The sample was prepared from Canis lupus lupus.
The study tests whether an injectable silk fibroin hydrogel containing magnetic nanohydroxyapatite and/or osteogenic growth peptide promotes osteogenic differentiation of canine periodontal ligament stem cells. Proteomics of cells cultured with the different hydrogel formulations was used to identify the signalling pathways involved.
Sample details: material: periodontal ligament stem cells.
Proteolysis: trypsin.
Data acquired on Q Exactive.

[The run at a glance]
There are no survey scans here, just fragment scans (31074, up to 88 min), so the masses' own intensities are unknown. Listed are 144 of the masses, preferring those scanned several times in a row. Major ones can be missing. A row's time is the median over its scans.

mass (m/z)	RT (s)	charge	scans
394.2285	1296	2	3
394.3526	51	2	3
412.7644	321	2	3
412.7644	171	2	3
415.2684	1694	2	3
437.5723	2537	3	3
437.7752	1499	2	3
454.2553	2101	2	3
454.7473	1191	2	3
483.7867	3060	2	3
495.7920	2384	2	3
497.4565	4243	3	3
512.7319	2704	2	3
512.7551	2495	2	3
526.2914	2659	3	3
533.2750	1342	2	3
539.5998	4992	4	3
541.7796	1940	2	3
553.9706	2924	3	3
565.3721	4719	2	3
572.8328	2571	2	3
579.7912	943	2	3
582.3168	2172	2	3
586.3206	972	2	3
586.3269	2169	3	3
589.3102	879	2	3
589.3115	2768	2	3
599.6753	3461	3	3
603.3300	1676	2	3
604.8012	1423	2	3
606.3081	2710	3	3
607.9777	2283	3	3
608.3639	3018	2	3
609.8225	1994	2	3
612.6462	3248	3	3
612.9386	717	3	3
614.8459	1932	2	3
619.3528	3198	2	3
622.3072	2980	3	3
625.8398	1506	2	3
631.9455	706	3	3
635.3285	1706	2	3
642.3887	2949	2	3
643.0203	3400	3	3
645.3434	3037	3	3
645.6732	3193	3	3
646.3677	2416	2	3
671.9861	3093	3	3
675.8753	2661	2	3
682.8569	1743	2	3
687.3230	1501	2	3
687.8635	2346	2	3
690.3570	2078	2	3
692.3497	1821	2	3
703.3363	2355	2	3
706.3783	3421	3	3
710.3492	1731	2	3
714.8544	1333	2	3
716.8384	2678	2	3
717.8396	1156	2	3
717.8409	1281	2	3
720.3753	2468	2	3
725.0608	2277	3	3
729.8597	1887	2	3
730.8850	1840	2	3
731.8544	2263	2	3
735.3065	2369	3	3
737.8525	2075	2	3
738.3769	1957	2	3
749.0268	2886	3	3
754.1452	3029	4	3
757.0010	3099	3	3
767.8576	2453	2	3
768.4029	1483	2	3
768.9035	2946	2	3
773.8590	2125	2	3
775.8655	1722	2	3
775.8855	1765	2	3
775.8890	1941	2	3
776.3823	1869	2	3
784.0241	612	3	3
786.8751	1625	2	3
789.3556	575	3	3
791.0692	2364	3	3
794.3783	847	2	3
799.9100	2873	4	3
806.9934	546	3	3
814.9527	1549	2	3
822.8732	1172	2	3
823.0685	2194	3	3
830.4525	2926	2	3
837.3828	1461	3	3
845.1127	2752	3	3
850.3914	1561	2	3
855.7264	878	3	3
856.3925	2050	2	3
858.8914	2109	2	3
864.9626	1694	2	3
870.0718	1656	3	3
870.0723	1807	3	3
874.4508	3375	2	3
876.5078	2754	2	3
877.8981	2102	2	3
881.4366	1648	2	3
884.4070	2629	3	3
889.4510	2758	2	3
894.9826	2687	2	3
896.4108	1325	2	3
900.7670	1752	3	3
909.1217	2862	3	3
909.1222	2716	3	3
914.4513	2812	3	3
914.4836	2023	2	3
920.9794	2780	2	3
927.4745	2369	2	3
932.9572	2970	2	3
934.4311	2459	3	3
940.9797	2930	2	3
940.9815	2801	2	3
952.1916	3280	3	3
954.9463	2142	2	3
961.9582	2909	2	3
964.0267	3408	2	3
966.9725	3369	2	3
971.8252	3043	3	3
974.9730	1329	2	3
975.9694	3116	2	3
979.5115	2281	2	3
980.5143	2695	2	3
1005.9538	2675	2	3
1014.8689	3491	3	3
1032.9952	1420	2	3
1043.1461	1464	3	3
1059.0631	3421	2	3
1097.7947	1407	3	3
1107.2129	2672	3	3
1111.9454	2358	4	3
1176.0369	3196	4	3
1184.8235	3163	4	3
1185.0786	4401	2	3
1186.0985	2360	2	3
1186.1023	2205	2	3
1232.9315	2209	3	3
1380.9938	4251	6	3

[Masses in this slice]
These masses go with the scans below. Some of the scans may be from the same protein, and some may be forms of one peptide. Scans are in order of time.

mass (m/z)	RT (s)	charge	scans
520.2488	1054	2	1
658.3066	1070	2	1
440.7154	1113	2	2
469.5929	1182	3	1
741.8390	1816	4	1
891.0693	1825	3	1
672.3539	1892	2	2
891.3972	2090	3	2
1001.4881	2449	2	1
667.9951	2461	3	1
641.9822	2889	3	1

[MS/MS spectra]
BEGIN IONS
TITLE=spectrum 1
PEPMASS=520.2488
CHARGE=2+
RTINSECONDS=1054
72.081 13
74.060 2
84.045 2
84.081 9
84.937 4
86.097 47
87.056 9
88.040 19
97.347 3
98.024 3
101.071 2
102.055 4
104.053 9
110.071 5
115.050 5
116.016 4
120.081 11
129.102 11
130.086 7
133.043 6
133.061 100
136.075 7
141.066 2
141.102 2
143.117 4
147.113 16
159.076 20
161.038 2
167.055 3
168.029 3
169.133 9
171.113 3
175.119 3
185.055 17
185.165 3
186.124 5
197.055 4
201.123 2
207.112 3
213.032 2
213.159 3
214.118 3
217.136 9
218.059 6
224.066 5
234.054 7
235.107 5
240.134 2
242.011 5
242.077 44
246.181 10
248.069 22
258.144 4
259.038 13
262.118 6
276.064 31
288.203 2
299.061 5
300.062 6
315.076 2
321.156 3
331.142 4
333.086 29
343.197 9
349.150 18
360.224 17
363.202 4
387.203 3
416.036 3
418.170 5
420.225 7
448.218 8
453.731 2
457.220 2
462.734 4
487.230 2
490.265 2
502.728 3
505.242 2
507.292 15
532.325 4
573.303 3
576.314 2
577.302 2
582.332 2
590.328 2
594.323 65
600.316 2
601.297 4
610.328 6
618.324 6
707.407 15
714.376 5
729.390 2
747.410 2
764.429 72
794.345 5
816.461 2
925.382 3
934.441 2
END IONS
Shortlist:
  DC(cam)GISFNVK (confidence 0.99)
From: CD63 antigen (CD63, A0A8C0RX07)
Peak annotations: 147.113 [y(1)] | 246.181 [y(2)] | 360.224 [y(3)] | 507.292 [y(4)] | 594.323 [y(5)] | 707.407 [y(6)] | 764.429 [y(7)] | 462.734 [y(8)++] | 276.064 [b(2)] | 333.086 [b(3)] | 129.102 [y(1)-H2O] | 130.086 [y(1)-NH3] | 343.197 [y(3)-NH3] | 490.265 [y(4)-NH3] | 576.314 [y(5)-H2O] | 577.302 [y(5)-NH3] | 453.731 [y(8)-H2O++] | 315.076 [b(3)-H2O] | 88.040 [a(1)] | 248.069 [a(2)] | 143.117 [int GI-CO] | 171.113 [int GI] | 186.124 [int NV-CO] | 201.123 [int IS] | 207.112 [int SF-CO] | 214.118 [int NV] | 218.059 [int C(cam)G] | 235.107 [int SF] | 240.134 [int GIS-H2O] | 258.144 [int GIS] | 262.118 [int FN] | 331.142 [int C(cam)GI] | 349.150 [int SFN] | 448.218 [int SFNV] | 72.081 [imm. V] | 84.081 [imm. K-NH3] | 86.097 [imm. L/I] | 87.056 [imm. N] | 120.081 [imm. F] | 133.043 [imm. C(cam)]

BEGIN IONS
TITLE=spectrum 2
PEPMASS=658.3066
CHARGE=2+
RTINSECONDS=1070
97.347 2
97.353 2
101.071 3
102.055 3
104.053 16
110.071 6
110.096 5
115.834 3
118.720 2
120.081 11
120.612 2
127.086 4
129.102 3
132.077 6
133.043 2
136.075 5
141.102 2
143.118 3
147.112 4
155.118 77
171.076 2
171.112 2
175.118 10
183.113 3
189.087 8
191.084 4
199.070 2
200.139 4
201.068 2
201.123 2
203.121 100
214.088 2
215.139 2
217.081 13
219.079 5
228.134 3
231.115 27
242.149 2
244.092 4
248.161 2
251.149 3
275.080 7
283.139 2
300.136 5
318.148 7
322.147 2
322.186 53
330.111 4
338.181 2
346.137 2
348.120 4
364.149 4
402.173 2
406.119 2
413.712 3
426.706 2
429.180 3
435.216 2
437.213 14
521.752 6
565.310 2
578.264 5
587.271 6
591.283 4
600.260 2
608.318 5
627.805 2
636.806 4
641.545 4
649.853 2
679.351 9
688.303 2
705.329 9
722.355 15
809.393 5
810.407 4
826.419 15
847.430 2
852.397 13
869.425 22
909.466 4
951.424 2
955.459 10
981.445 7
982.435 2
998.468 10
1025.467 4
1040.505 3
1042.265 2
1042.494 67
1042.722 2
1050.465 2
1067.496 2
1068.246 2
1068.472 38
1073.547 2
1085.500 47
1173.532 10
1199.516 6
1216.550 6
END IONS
Shortlist:
  VMSEFNK(carb)DFR (confidence 0.90)
From: CD63 antigen (CD63, A0A8C0RX07)
Peak annotations: 175.118 [y(1)] | 322.186 [y(2)] | 437.213 [y(3)] | 608.318 [y(4)] | 722.355 [y(5)] | 869.425 [y(6)] | 435.216 [y(6)++] | 998.468 [y(7)] | 1085.500 [y(8)] | 1216.550 [y(9)] | 231.115 [b(2)] | 318.148 [b(3)] | 591.283 [y(4)-NH3] | 705.329 [y(5)-NH3] | 852.397 [y(6)-NH3] | 426.706 [y(6)-NH3++] | 981.445 [y(7)-NH3] | 1067.496 [y(8)-H2O] | 1068.472 [y(8)-NH3] | 1199.516 [y(9)-NH3] | 600.260 [y(9)-NH3++] | 300.136 [b(3)-H2O] | 429.180 [b(4)-H2O] | 203.121 [a(2)] | 189.087 [int SE-CO] | 191.084 [int MS-CO] | 199.070 [int SE-H2O] | 201.068 [int MS-H2O] | 217.081 [int SE] | 219.079 [int MS] | 330.111 [int MSE-H2O] | 346.137 [int SEF-H2O] | 348.120 [int MSE] | 364.149 [int SEF] | 102.055 [imm. E] | 104.053 [imm. M] | 120.081 [imm. F]

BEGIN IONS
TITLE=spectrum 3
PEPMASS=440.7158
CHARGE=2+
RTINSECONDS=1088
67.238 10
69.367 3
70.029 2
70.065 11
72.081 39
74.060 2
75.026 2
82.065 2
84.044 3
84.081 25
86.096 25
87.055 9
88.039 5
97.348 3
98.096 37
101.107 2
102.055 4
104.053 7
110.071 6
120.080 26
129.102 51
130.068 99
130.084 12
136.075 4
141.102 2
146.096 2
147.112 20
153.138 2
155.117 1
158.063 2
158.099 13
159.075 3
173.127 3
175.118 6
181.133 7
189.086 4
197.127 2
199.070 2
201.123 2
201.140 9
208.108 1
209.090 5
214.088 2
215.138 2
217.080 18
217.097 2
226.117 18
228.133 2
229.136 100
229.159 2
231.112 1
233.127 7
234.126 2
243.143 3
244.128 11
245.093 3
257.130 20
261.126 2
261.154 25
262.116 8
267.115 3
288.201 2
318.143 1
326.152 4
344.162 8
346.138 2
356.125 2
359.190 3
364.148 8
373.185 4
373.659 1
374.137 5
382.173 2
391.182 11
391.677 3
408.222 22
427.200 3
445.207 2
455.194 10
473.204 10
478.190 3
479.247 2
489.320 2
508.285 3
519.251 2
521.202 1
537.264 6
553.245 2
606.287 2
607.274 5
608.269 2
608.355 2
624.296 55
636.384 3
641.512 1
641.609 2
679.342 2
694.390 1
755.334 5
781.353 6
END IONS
Shortlist:
  (+26)-VMSEFNK (confidence 0.85)
From: CD63 antigen (CD63, A0A8C0RX07)
Peak annotations: 147.112 [y(1)] | 261.154 [y(2)] | 408.222 [y(3)] | 537.264 [y(4)] | 624.296 [y(5)] | 755.334 [y(6)] | 257.130 [b(2)] | 344.162 [b(3)] | 473.204 [b(4)] | 129.102 [y(1)-H2O] | 130.084 [y(1)-NH3] | 243.143 [y(2)-H2O] | 244.128 [y(2)-NH3] | 519.251 [y(4)-H2O] | 606.287 [y(5)-H2O] | 607.274 [y(5)-NH3] | 326.152 [b(3)-H2O] | 455.194 [b(4)-H2O] | 98.096 [a(1)] | 229.136 [a(2)] | 445.207 [a(4)] | 189.086 [int SE-CO] | 199.070 [int SE-H2O] | 217.080 [int SE] | 262.116 [int FN] | 346.138 [int SEF-H2O] | 364.148 [int SEF] | 478.190 [int SEFN] | 72.081 [imm. V] | 84.044 [imm. E-H2O] | 84.081 [imm. K-NH3] | 87.055 [imm. N] | 101.107 [imm. K] | 102.055 [imm. E] | 104.053 [imm. M] | 120.080 [imm. F]

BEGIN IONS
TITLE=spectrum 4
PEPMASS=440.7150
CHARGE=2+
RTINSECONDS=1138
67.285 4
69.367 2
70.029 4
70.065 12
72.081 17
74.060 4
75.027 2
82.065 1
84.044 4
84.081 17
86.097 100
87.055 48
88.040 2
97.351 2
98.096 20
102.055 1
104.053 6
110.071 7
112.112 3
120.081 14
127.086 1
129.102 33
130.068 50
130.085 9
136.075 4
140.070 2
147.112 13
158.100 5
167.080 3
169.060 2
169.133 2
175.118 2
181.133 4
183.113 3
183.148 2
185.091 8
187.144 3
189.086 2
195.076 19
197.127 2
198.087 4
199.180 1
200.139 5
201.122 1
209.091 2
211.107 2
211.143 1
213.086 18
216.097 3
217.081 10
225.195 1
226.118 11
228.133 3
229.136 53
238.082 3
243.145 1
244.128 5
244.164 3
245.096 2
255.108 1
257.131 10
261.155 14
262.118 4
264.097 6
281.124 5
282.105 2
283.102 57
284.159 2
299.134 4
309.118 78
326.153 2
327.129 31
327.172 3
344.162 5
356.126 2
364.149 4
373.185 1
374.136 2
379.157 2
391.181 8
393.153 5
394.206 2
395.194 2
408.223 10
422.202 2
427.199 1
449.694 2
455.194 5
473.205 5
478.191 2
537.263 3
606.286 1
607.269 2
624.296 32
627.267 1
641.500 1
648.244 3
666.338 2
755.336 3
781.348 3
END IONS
Same precursor as scan 3. Shared peaks include scan 3's b(3), b(4), y(1), y(2), y(3), y(4), y(5) and y(6).
Shortlist:
  (+26)-VMSEFNK (confidence 0.85)
From: CD63 antigen (CD63, A0A8C0RX07)
Peak annotations: 147.112 [y(1)] | 261.155 [y(2)] | 408.223 [y(3)] | 537.263 [y(4)] | 624.296 [y(5)] | 755.336 [y(6)] | 257.131 [b(2)] | 344.162 [b(3)] | 473.205 [b(4)] | 129.102 [y(1)-H2O] | 130.085 [y(1)-NH3] | 243.145 [y(2)-H2O] | 244.128 [y(2)-NH3] | 606.286 [y(5)-H2O] | 607.269 [y(5)-NH3] | 326.153 [b(3)-H2O] | 455.194 [b(4)-H2O] | 98.096 [a(1)] | 229.136 [a(2)] | 364.149 [int SEF] | 478.191 [int SEFN] | 72.081 [imm. V] | 84.044 [imm. E-H2O] | 84.081 [imm. K-NH3] | 87.055 [imm. N] | 102.055 [imm. E] | 104.053 [imm. M] | 120.081 [imm. F]

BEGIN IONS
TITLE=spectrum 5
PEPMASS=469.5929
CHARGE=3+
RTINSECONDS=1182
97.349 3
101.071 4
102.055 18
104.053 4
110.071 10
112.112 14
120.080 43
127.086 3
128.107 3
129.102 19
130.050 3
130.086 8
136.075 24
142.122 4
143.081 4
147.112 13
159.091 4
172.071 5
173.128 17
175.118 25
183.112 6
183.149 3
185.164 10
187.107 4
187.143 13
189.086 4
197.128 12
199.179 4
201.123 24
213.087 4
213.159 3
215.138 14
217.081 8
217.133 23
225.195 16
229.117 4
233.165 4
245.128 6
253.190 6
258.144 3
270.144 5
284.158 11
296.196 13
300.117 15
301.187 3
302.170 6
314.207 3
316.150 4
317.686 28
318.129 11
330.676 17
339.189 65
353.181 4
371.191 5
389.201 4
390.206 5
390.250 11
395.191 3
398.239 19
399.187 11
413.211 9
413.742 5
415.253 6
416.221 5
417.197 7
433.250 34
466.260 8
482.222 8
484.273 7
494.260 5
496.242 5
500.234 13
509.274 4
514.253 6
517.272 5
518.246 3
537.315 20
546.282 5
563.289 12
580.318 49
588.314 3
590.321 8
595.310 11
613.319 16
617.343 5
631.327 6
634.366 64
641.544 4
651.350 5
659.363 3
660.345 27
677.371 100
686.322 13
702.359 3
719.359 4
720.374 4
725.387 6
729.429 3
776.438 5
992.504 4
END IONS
Shortlist:
  ITVTSEVPFSK(carb)R (confidence 0.90)
From: Large ribosomal subunit protein eL22 (RPL22, A0A8C0MDD5)
Peak annotations: 175.118 [y(1)] | 433.250 [y(3)] | 580.318 [y(4)] | 677.371 [y(5)] | 339.189 [y(5)++] | 776.438 [y(6)] | 992.504 [y(8)] | 215.138 [b(2)] | 314.207 [b(3)] | 415.253 [b(4)] | 631.327 [b(6)] | 416.221 [y(3)-NH3] | 563.289 [y(4)-NH3] | 659.363 [y(5)-H2O] | 660.345 [y(5)-NH3] | 330.676 [y(5)-NH3++] | 197.128 [b(2)-H2O] | 296.196 [b(3)-H2O] | 484.273 [b(5)-H2O] | 613.319 [b(6)-H2O] | 187.143 [a(2)] | 173.128 [int TV-CO] | 183.112 [int TV-H2O] | 189.086 [int TS] | 201.123 [int TV] | 217.081 [int SE] | 217.133 [int PF-CO] | 229.117 [int EV] | 245.128 [int PF] | 284.158 [int TVT-H2O] | 300.117 [int TSE-H2O] | 302.170 [int TVT] | 316.150 [int SEV] | 318.129 [int TSE] | 389.201 [int TVTS] | 417.197 [int VTSE] | 102.055 [imm. E] | 120.080 [imm. F]

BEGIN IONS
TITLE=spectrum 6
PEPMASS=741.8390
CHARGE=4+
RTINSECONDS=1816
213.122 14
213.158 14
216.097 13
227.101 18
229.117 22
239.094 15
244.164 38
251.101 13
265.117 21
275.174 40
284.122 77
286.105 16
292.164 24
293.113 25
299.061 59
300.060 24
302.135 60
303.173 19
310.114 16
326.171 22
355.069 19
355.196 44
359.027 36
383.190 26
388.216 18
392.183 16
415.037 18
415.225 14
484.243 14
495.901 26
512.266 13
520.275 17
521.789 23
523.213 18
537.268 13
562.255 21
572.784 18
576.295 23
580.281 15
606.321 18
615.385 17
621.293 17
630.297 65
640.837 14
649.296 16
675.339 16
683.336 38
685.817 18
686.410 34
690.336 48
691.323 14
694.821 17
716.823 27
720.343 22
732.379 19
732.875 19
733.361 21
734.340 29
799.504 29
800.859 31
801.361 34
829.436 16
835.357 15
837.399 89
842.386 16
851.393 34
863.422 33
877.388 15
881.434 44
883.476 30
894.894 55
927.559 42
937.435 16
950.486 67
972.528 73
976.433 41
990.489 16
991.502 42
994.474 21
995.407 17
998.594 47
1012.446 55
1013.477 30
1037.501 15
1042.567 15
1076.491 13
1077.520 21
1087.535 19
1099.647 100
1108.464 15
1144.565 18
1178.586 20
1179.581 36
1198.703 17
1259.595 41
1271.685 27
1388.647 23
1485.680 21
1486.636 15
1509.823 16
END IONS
Shortlist:
  YKVEYPTMYSTDPEN(deam)GHLFNC(cam)IQR with an M+1 precursor (confidence 0.90)
From: Glutathione S-transferase 3, mitochondrial (MGST3, A0A8C0T101)
Peak annotations: 303.173 [y(2)] | 576.295 [y(4)] | 690.336 [y(5)] | 837.399 [y(6)] | 950.486 [y(7)] | 1087.535 [y(8)] | 1144.565 [y(9)] | 572.784 [y(9)++] | 1259.595 [y(10)] | 630.297 [y(10)++] | 1388.647 [y(11)] | 694.821 [y(11)++] | 1485.680 [y(12)] | 495.901 [y(12)+++] | 800.859 [y(13)++] | 851.393 [y(14)++] | 894.894 [y(15)++] | 976.433 [y(16)++] | 292.164 [b(2)] | 520.275 [b(4)] | 683.336 [b(5)] | 881.434 [b(7)] | 685.817 [y(11)-H2O++] | 734.340 [y(12)-H2O++] | 842.386 [y(14)-H2O++] | 863.422 [b(7)-H2O] | 994.474 [b(8)-H2O] | 310.114 [int N(deam)GH] | 392.183 [int VEY] | 649.296 [int PEN(deam)GHL] | 801.361 [y(13)++ iso1]

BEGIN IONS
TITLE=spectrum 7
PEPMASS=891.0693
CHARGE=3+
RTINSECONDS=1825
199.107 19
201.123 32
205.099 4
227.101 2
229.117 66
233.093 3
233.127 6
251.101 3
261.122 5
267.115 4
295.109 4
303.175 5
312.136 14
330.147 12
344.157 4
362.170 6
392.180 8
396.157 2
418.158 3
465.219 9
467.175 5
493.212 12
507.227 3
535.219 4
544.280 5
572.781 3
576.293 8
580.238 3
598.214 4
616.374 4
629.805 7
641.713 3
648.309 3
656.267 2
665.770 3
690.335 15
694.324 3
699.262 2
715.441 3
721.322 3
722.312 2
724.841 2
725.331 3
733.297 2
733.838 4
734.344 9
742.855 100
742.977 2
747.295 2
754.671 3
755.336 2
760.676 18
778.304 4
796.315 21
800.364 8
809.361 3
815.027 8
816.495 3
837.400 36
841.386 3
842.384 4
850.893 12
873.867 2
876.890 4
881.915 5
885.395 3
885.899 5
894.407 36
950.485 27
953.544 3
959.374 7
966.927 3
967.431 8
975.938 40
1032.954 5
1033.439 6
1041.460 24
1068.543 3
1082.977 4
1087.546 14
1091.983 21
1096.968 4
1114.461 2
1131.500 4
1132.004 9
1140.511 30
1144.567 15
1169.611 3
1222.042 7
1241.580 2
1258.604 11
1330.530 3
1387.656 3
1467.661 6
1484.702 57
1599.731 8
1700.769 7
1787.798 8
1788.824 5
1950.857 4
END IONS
Shortlist:
  VEYPTMYSTDPENGHLFNC(cam)IQR (confidence 0.99)
From: Glutathione S-transferase 3, mitochondrial (MGST3, A0A8C0T101)
Peak annotations: 303.175 [y(2)] | 576.293 [y(4)] | 690.335 [y(5)] | 837.400 [y(6)] | 950.485 [y(7)] | 1087.546 [y(8)] | 544.280 [y(8)++] | 1144.567 [y(9)] | 572.781 [y(9)++] | 1258.604 [y(10)] | 629.805 [y(10)++] | 1387.656 [y(11)] | 694.324 [y(11)++] | 1484.702 [y(12)] | 742.855 [y(12)++] | 1599.731 [y(13)] | 800.364 [y(13)++] | 1700.769 [y(14)] | 850.893 [y(14)++] | 1787.798 [y(15)] | 894.407 [y(15)++] | 1950.857 [y(16)] | 975.938 [y(16)++] | 1041.460 [y(17)++] | 1091.983 [y(18)++] | 1140.511 [y(19)++] | 760.676 [y(19)+++] | 1222.042 [y(20)++] | 815.027 [y(20)+++] | 229.117 [b(2)] | 392.180 [b(3)] | 721.322 [b(6)] | 1241.580 [y(10)-NH3] | 1467.661 [y(12)-NH3] | 734.344 [y(12)-NH3++] | 842.384 [y(14)-NH3++] | 885.899 [y(15)-NH3++] | 966.927 [y(16)-H2O++] | 967.431 [y(16)-NH3++] | 1032.954 [y(17)-NH3++] | 1082.977 [y(18)-H2O++] | 1131.500 [y(19)-H2O++] | 1132.004 [y(19)-NH3++] | 201.123 [a(2)] | 885.395 [prec-NH3+++] | 199.107 [int PT] | 205.099 [int TM-CO] | 227.101 [int PE] | 233.093 [int TM] | 233.127 [int YP-CO] | 251.101 [int YS] | 261.122 [int YP] | 267.115 [int MY-CO] | 295.109 [int MY] | 312.136 [int PTM-H2O] | 330.147 [int PTM] | 344.157 [int YPT-H2O] | 362.170 [int YPT] | 396.157 [int TMY] | 467.175 [int YSTD] | 493.212 [int YPTM] | 580.238 [int PTMYS] | 648.309 [int PENGHL]

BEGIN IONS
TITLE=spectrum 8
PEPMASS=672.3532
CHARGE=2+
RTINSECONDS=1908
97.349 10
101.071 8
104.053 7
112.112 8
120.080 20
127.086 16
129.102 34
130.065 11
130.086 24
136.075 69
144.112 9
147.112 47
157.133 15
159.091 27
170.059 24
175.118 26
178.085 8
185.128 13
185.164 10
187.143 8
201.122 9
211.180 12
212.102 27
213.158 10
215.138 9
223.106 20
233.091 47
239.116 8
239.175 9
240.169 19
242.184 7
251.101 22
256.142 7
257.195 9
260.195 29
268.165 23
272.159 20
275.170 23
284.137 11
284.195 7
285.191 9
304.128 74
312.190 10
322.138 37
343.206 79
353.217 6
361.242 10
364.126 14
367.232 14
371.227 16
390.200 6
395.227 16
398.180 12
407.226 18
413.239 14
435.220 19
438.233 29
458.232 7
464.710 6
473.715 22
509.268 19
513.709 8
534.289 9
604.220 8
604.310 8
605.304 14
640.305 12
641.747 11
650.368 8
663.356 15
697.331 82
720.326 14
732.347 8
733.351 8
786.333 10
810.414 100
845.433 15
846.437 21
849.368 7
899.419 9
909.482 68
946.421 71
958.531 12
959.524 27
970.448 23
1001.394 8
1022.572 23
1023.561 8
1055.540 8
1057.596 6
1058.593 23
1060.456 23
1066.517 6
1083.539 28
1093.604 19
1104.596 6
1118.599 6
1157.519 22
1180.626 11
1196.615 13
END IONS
Shortlist:
  YSALVLGMAYGAK (confidence 0.99)
From: ATP synthase F(0) complex subunit e, mitochondrial (A0A8C0LQR3)
Peak annotations: 147.112 [y(1)] | 275.170 [y(3)] | 438.233 [y(4)] | 509.268 [y(5)] | 640.305 [y(6)] | 697.331 [y(7)] | 810.414 [y(8)] | 909.482 [y(9)] | 1022.572 [y(10)] | 1093.604 [y(11)] | 1180.626 [y(12)] | 251.101 [b(2)] | 322.138 [b(3)] | 435.220 [b(4)] | 534.289 [b(5)] | 129.102 [y(1)-H2O] | 130.086 [y(1)-NH3] | 201.122 [y(2)-NH3] | 233.091 [b(2)-H2O] | 304.128 [b(3)-H2O] | 223.106 [a(2)] | 407.226 [a(4)] | 157.133 [int AL-CO] | 185.128 [int AL] | 185.164 [int LV-CO] | 213.158 [int LV] | 272.159 [int SAL] | 284.195 [int ALV] | 371.227 [int SALV] | 104.053 [imm. M] | 136.075 [imm. Y]

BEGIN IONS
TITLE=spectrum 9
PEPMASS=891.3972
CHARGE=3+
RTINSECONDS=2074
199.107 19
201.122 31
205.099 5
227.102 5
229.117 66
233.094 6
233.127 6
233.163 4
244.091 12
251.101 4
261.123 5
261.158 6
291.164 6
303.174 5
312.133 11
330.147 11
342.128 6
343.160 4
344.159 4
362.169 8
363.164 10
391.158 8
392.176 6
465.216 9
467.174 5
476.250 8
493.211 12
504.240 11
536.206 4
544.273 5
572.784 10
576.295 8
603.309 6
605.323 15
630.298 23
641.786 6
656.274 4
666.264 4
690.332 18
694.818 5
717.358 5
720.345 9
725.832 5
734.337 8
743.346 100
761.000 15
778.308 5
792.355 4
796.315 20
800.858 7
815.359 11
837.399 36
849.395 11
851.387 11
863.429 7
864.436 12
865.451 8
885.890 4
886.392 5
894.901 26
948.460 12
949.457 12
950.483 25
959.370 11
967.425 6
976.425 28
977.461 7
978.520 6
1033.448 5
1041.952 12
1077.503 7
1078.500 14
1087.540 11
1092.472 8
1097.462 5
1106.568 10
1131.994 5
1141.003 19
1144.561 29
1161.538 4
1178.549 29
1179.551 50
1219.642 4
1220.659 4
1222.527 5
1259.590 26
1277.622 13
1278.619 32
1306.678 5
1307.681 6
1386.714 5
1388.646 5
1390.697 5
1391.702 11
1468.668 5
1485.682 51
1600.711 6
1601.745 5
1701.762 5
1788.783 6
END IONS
Compared with scan 7, the neutral mass is about 0.98 Da heavier. Shared peaks include that scan's y(4), y(5), y(6), y(7), y(8), y(8)++, y(9) and y(9)++. Moved by the same mass, divided by the ion's charge: scan 7's y(10) to 1259.590, y(10)++ to 630.298, y(11)++ to 694.818, y(12) to 1485.682, y(12)++ to 743.346.
Shortlist:
  VEYPTMYSTDPEN(deam)GHLFNC(cam)IQR (confidence 0.99)
From: Glutathione S-transferase 3, mitochondrial (MGST3, A0A8C0T101)
Peak annotations: 303.174 [y(2)] | 576.295 [y(4)] | 690.332 [y(5)] | 837.399 [y(6)] | 950.483 [y(7)] | 1087.540 [y(8)] | 544.273 [y(8)++] | 1144.561 [y(9)] | 572.784 [y(9)++] | 1259.590 [y(10)] | 630.298 [y(10)++] | 694.818 [y(11)++] | 1485.682 [y(12)] | 743.346 [y(12)++] | 1600.711 [y(13)] | 800.858 [y(13)++] | 1701.762 [y(14)] | 851.387 [y(14)++] | 1788.783 [y(15)] | 894.901 [y(15)++] | 976.425 [y(16)++] | 1041.952 [y(17)++] | 1092.472 [y(18)++] | 1141.003 [y(19)++] | 761.000 [y(19)+++] | 1222.527 [y(20)++] | 815.359 [y(20)+++] | 229.117 [b(2)] | 392.176 [b(3)] | 1468.668 [y(12)-NH3] | 734.337 [y(12)-H2O++] | 885.890 [y(15)-H2O++] | 886.392 [y(15)-NH3++] | 967.425 [y(16)-H2O++] | 1131.994 [y(19)-H2O++] | 201.122 [a(2)] | 199.107 [int PT] | 205.099 [int TM-CO] | 227.102 [int PE] | 233.094 [int TM] | 233.127 [int YP-CO] | 233.163 [int LF-CO] | 251.101 [int YS] | 261.123 [int YP] | 261.158 [int LF] | 312.133 [int PTM-H2O] | 330.147 [int PTM] | 342.128 [int DPE] | 344.159 [int YPT-H2O] | 362.169 [int YPT] | 467.174 [int YSTD] | 493.211 [int YPTM] | 536.206 [int PEN(deam)GH]

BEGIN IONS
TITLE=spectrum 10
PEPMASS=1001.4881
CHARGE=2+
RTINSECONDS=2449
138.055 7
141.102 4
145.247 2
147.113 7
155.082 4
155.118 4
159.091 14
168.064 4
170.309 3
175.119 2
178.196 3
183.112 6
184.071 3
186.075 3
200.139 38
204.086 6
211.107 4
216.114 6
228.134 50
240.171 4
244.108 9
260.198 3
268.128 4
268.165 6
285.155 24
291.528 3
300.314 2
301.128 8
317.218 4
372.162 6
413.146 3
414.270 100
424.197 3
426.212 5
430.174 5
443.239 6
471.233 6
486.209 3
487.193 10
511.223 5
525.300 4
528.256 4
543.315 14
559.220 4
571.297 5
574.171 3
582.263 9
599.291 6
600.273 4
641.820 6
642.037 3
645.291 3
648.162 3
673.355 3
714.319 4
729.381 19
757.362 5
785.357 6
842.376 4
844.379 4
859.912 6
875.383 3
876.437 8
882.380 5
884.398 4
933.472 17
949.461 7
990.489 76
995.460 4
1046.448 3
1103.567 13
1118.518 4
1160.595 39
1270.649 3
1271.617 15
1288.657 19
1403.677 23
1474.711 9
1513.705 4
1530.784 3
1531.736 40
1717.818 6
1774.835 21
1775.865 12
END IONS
Shortlist:
  NIGWGADQGIGGFGEEPGIK (confidence 0.99)
From: Immediate early response 3-interacting protein 1 (A0A8C0Q7C7)
Peak annotations: 147.113 [y(1)] | 260.198 [y(2)] | 317.218 [y(3)] | 414.270 [y(4)] | 543.315 [y(5)] | 729.381 [y(7)] | 876.437 [y(8)] | 933.472 [y(9)] | 990.489 [y(10)] | 1103.567 [y(11)] | 1160.595 [y(12)] | 1288.657 [y(13)] | 1403.677 [y(14)] | 1474.711 [y(15)] | 1531.736 [y(16)] | 1717.818 [y(17)] | 1774.835 [y(18)] | 228.134 [b(2)] | 285.155 [b(3)] | 471.233 [b(4)] | 528.256 [b(5)] | 599.291 [b(6)] | 714.319 [b(7)] | 842.376 [b(8)] | 525.300 [y(5)-H2O] | 1270.649 [y(13)-H2O] | 1271.617 [y(13)-NH3] | 757.362 [y(16)-H2O++] | 211.107 [b(2)-NH3] | 268.128 [b(3)-NH3] | 511.223 [b(5)-NH3] | 582.263 [b(6)-NH3] | 882.380 [b(9)-NH3] | 995.460 [b(10)-NH3] | 200.139 [a(2)] | 443.239 [a(4)] | 571.297 [a(6)] | 155.082 [int PG] | 216.114 [int GW-CO] | 244.108 [int GW] | 268.165 [int PGI] | 301.128 [int GWG] | 430.174 [int WGAD] | 159.091 [imm. W]

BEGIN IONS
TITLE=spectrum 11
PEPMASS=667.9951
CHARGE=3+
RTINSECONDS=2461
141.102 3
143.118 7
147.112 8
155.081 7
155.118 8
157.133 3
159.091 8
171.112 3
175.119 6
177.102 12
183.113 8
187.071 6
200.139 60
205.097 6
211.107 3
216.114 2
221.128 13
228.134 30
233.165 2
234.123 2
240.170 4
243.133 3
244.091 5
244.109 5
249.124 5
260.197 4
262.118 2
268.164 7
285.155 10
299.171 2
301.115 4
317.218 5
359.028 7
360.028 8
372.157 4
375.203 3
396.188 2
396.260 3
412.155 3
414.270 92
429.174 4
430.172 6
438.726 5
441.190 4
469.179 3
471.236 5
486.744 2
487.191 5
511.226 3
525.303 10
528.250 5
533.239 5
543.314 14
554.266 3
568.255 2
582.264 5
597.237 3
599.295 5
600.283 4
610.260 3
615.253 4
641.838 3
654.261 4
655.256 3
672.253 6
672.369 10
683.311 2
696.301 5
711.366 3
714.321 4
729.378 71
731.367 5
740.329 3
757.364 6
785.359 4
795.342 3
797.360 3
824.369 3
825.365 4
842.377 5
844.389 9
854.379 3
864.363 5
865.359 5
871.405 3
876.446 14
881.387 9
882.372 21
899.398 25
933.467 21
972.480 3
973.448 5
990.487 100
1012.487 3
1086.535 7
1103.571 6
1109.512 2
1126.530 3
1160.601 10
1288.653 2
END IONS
The same neutral mass as scan 10, in a different charge state and at about the same time. Shared peaks include that scan's y(5), y(7), y(8), y(9), y(10), y(11), y(12) and y(13).
Shortlist:
  NIGWGADQGIGGFGEEPGIK (confidence 0.99)
From: Immediate early response 3-interacting protein 1 (A0A8C0Q7C7)
Peak annotations: 147.112 [y(1)] | 260.197 [y(2)] | 317.218 [y(3)] | 414.270 [y(4)] | 543.314 [y(5)] | 729.378 [y(7)] | 876.446 [y(8)] | 438.726 [y(8)++] | 933.467 [y(9)] | 990.487 [y(10)] | 1103.571 [y(11)] | 1160.601 [y(12)] | 1288.653 [y(13)] | 228.134 [b(2)] | 285.155 [b(3)] | 471.236 [b(4)] | 528.250 [b(5)] | 599.295 [b(6)] | 714.321 [b(7)] | 842.377 [b(8)] | 899.398 [b(9)] | 1012.487 [b(10)] | 1126.530 [b(12)] | 396.260 [y(4)-H2O] | 525.303 [y(5)-H2O] | 711.366 [y(7)-H2O] | 972.480 [y(10)-H2O] | 486.744 [y(10)-H2O++] | 1086.535 [y(11)-NH3] | 757.364 [y(16)-H2O++] | 211.107 [b(2)-NH3] | 511.226 [b(5)-NH3] | 582.264 [b(6)-NH3] | 824.369 [b(8)-H2O] | 881.387 [b(9)-H2O] | 882.372 [b(9)-NH3] | 1109.512 [b(12)-NH3] | 200.139 [a(2)] | 871.405 [a(9)] | 143.118 [int IG-CO] | 155.081 [int PG] | 171.112 [int IG] | 177.102 [int GF-CO] | 187.071 [int AD] | 205.097 [int GF] | 216.114 [int GW-CO] | 244.091 [int DQ] | 244.109 [int GW] | 262.118 [int GGF] | 268.164 [int PGI] | 299.171 [int QGI] | 301.115 [int DQG] | 375.203 [int IGGF] | 430.172 [int WGAD] | 159.091 [imm. W]

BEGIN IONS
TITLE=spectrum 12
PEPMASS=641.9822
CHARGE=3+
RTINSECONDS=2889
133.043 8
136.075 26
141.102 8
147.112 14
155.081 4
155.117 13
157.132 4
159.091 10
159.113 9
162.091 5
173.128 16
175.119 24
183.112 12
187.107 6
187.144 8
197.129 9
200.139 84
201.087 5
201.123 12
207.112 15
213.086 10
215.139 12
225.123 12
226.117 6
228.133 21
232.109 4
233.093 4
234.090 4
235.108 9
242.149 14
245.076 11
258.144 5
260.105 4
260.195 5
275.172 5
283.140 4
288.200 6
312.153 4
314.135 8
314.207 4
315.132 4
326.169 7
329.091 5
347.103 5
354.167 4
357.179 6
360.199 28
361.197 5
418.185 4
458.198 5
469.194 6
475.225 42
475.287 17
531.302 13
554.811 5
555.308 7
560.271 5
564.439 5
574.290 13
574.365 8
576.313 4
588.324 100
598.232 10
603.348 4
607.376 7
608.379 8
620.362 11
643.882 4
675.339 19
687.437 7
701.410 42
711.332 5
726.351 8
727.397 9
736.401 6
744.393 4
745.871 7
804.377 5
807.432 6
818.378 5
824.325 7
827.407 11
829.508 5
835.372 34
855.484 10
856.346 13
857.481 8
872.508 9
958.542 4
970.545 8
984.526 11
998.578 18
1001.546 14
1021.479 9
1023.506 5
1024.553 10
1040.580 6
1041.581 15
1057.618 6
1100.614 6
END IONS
Shortlist:
  NIYSEGC(cam)VEK(carb)IGGWLR (confidence 0.90)
From: CD63 antigen (CD63, A0A8C0RX07)
Peak annotations: 175.119 [y(1)] | 288.200 [y(2)] | 531.302 [y(4)] | 588.324 [y(5)] | 701.410 [y(6)] | 872.508 [y(7)] | 1001.546 [y(8)] | 1100.614 [y(9)] | 228.133 [b(2)] | 824.325 [b(7)] | 855.484 [y(7)-NH3] | 984.526 [y(8)-NH3] | 200.139 [a(2)] | 329.091 [int EGC(cam)-H2O] | 347.103 [int EGC(cam)] | 133.043 [imm. C(cam)] | 136.075 [imm. Y] | 159.091 [imm. W]

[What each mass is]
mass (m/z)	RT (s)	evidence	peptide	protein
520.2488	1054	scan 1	DC(cam)GISFNVK	CD63
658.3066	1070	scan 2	VMSEFNK(carb)DFR	CD63
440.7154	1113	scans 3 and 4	(+26)-VMSEFNK	CD63
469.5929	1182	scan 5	ITVTSEVPFSK(carb)R	RPL22
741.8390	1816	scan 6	YKVEYPTMYSTDPEN(deam)GHLFNC(cam)IQR with an M+1 precursor	MGST3
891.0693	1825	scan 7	VEYPTMYSTDPENGHLFNC(cam)IQR	MGST3
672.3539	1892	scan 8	YSALVLGMAYGAK	ATP synthase F(0) complex subunit e, mitochondrial (A0A8C0LQR3)
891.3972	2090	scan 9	VEYPTMYSTDPEN(deam)GHLFNC(cam)IQR	MGST3
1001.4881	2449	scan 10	NIGWGADQGIGGFGEEPGIK	Immediate early response 3-interacting protein 1 (A0A8C0Q7C7)
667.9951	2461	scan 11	NIGWGADQGIGGFGEEPGIK	Immediate early response 3-interacting protein 1 (A0A8C0Q7C7)
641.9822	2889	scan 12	NIYSEGC(cam)VEK(carb)IGGWLR	CD63

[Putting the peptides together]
- Scans 1, 2, 3, 4 and 12: 4 peptides of CD63 antigen (CD63, A0A8C0RX07). These scans cover residues 433-442 and 498-522 of its 560 residues.
- Scans 6, 7 and 9: 2 peptides of Glutathione S-transferase 3, mitochondrial (MGST3, A0A8C0T101). These scans cover residues 36-59 of its 152 residues.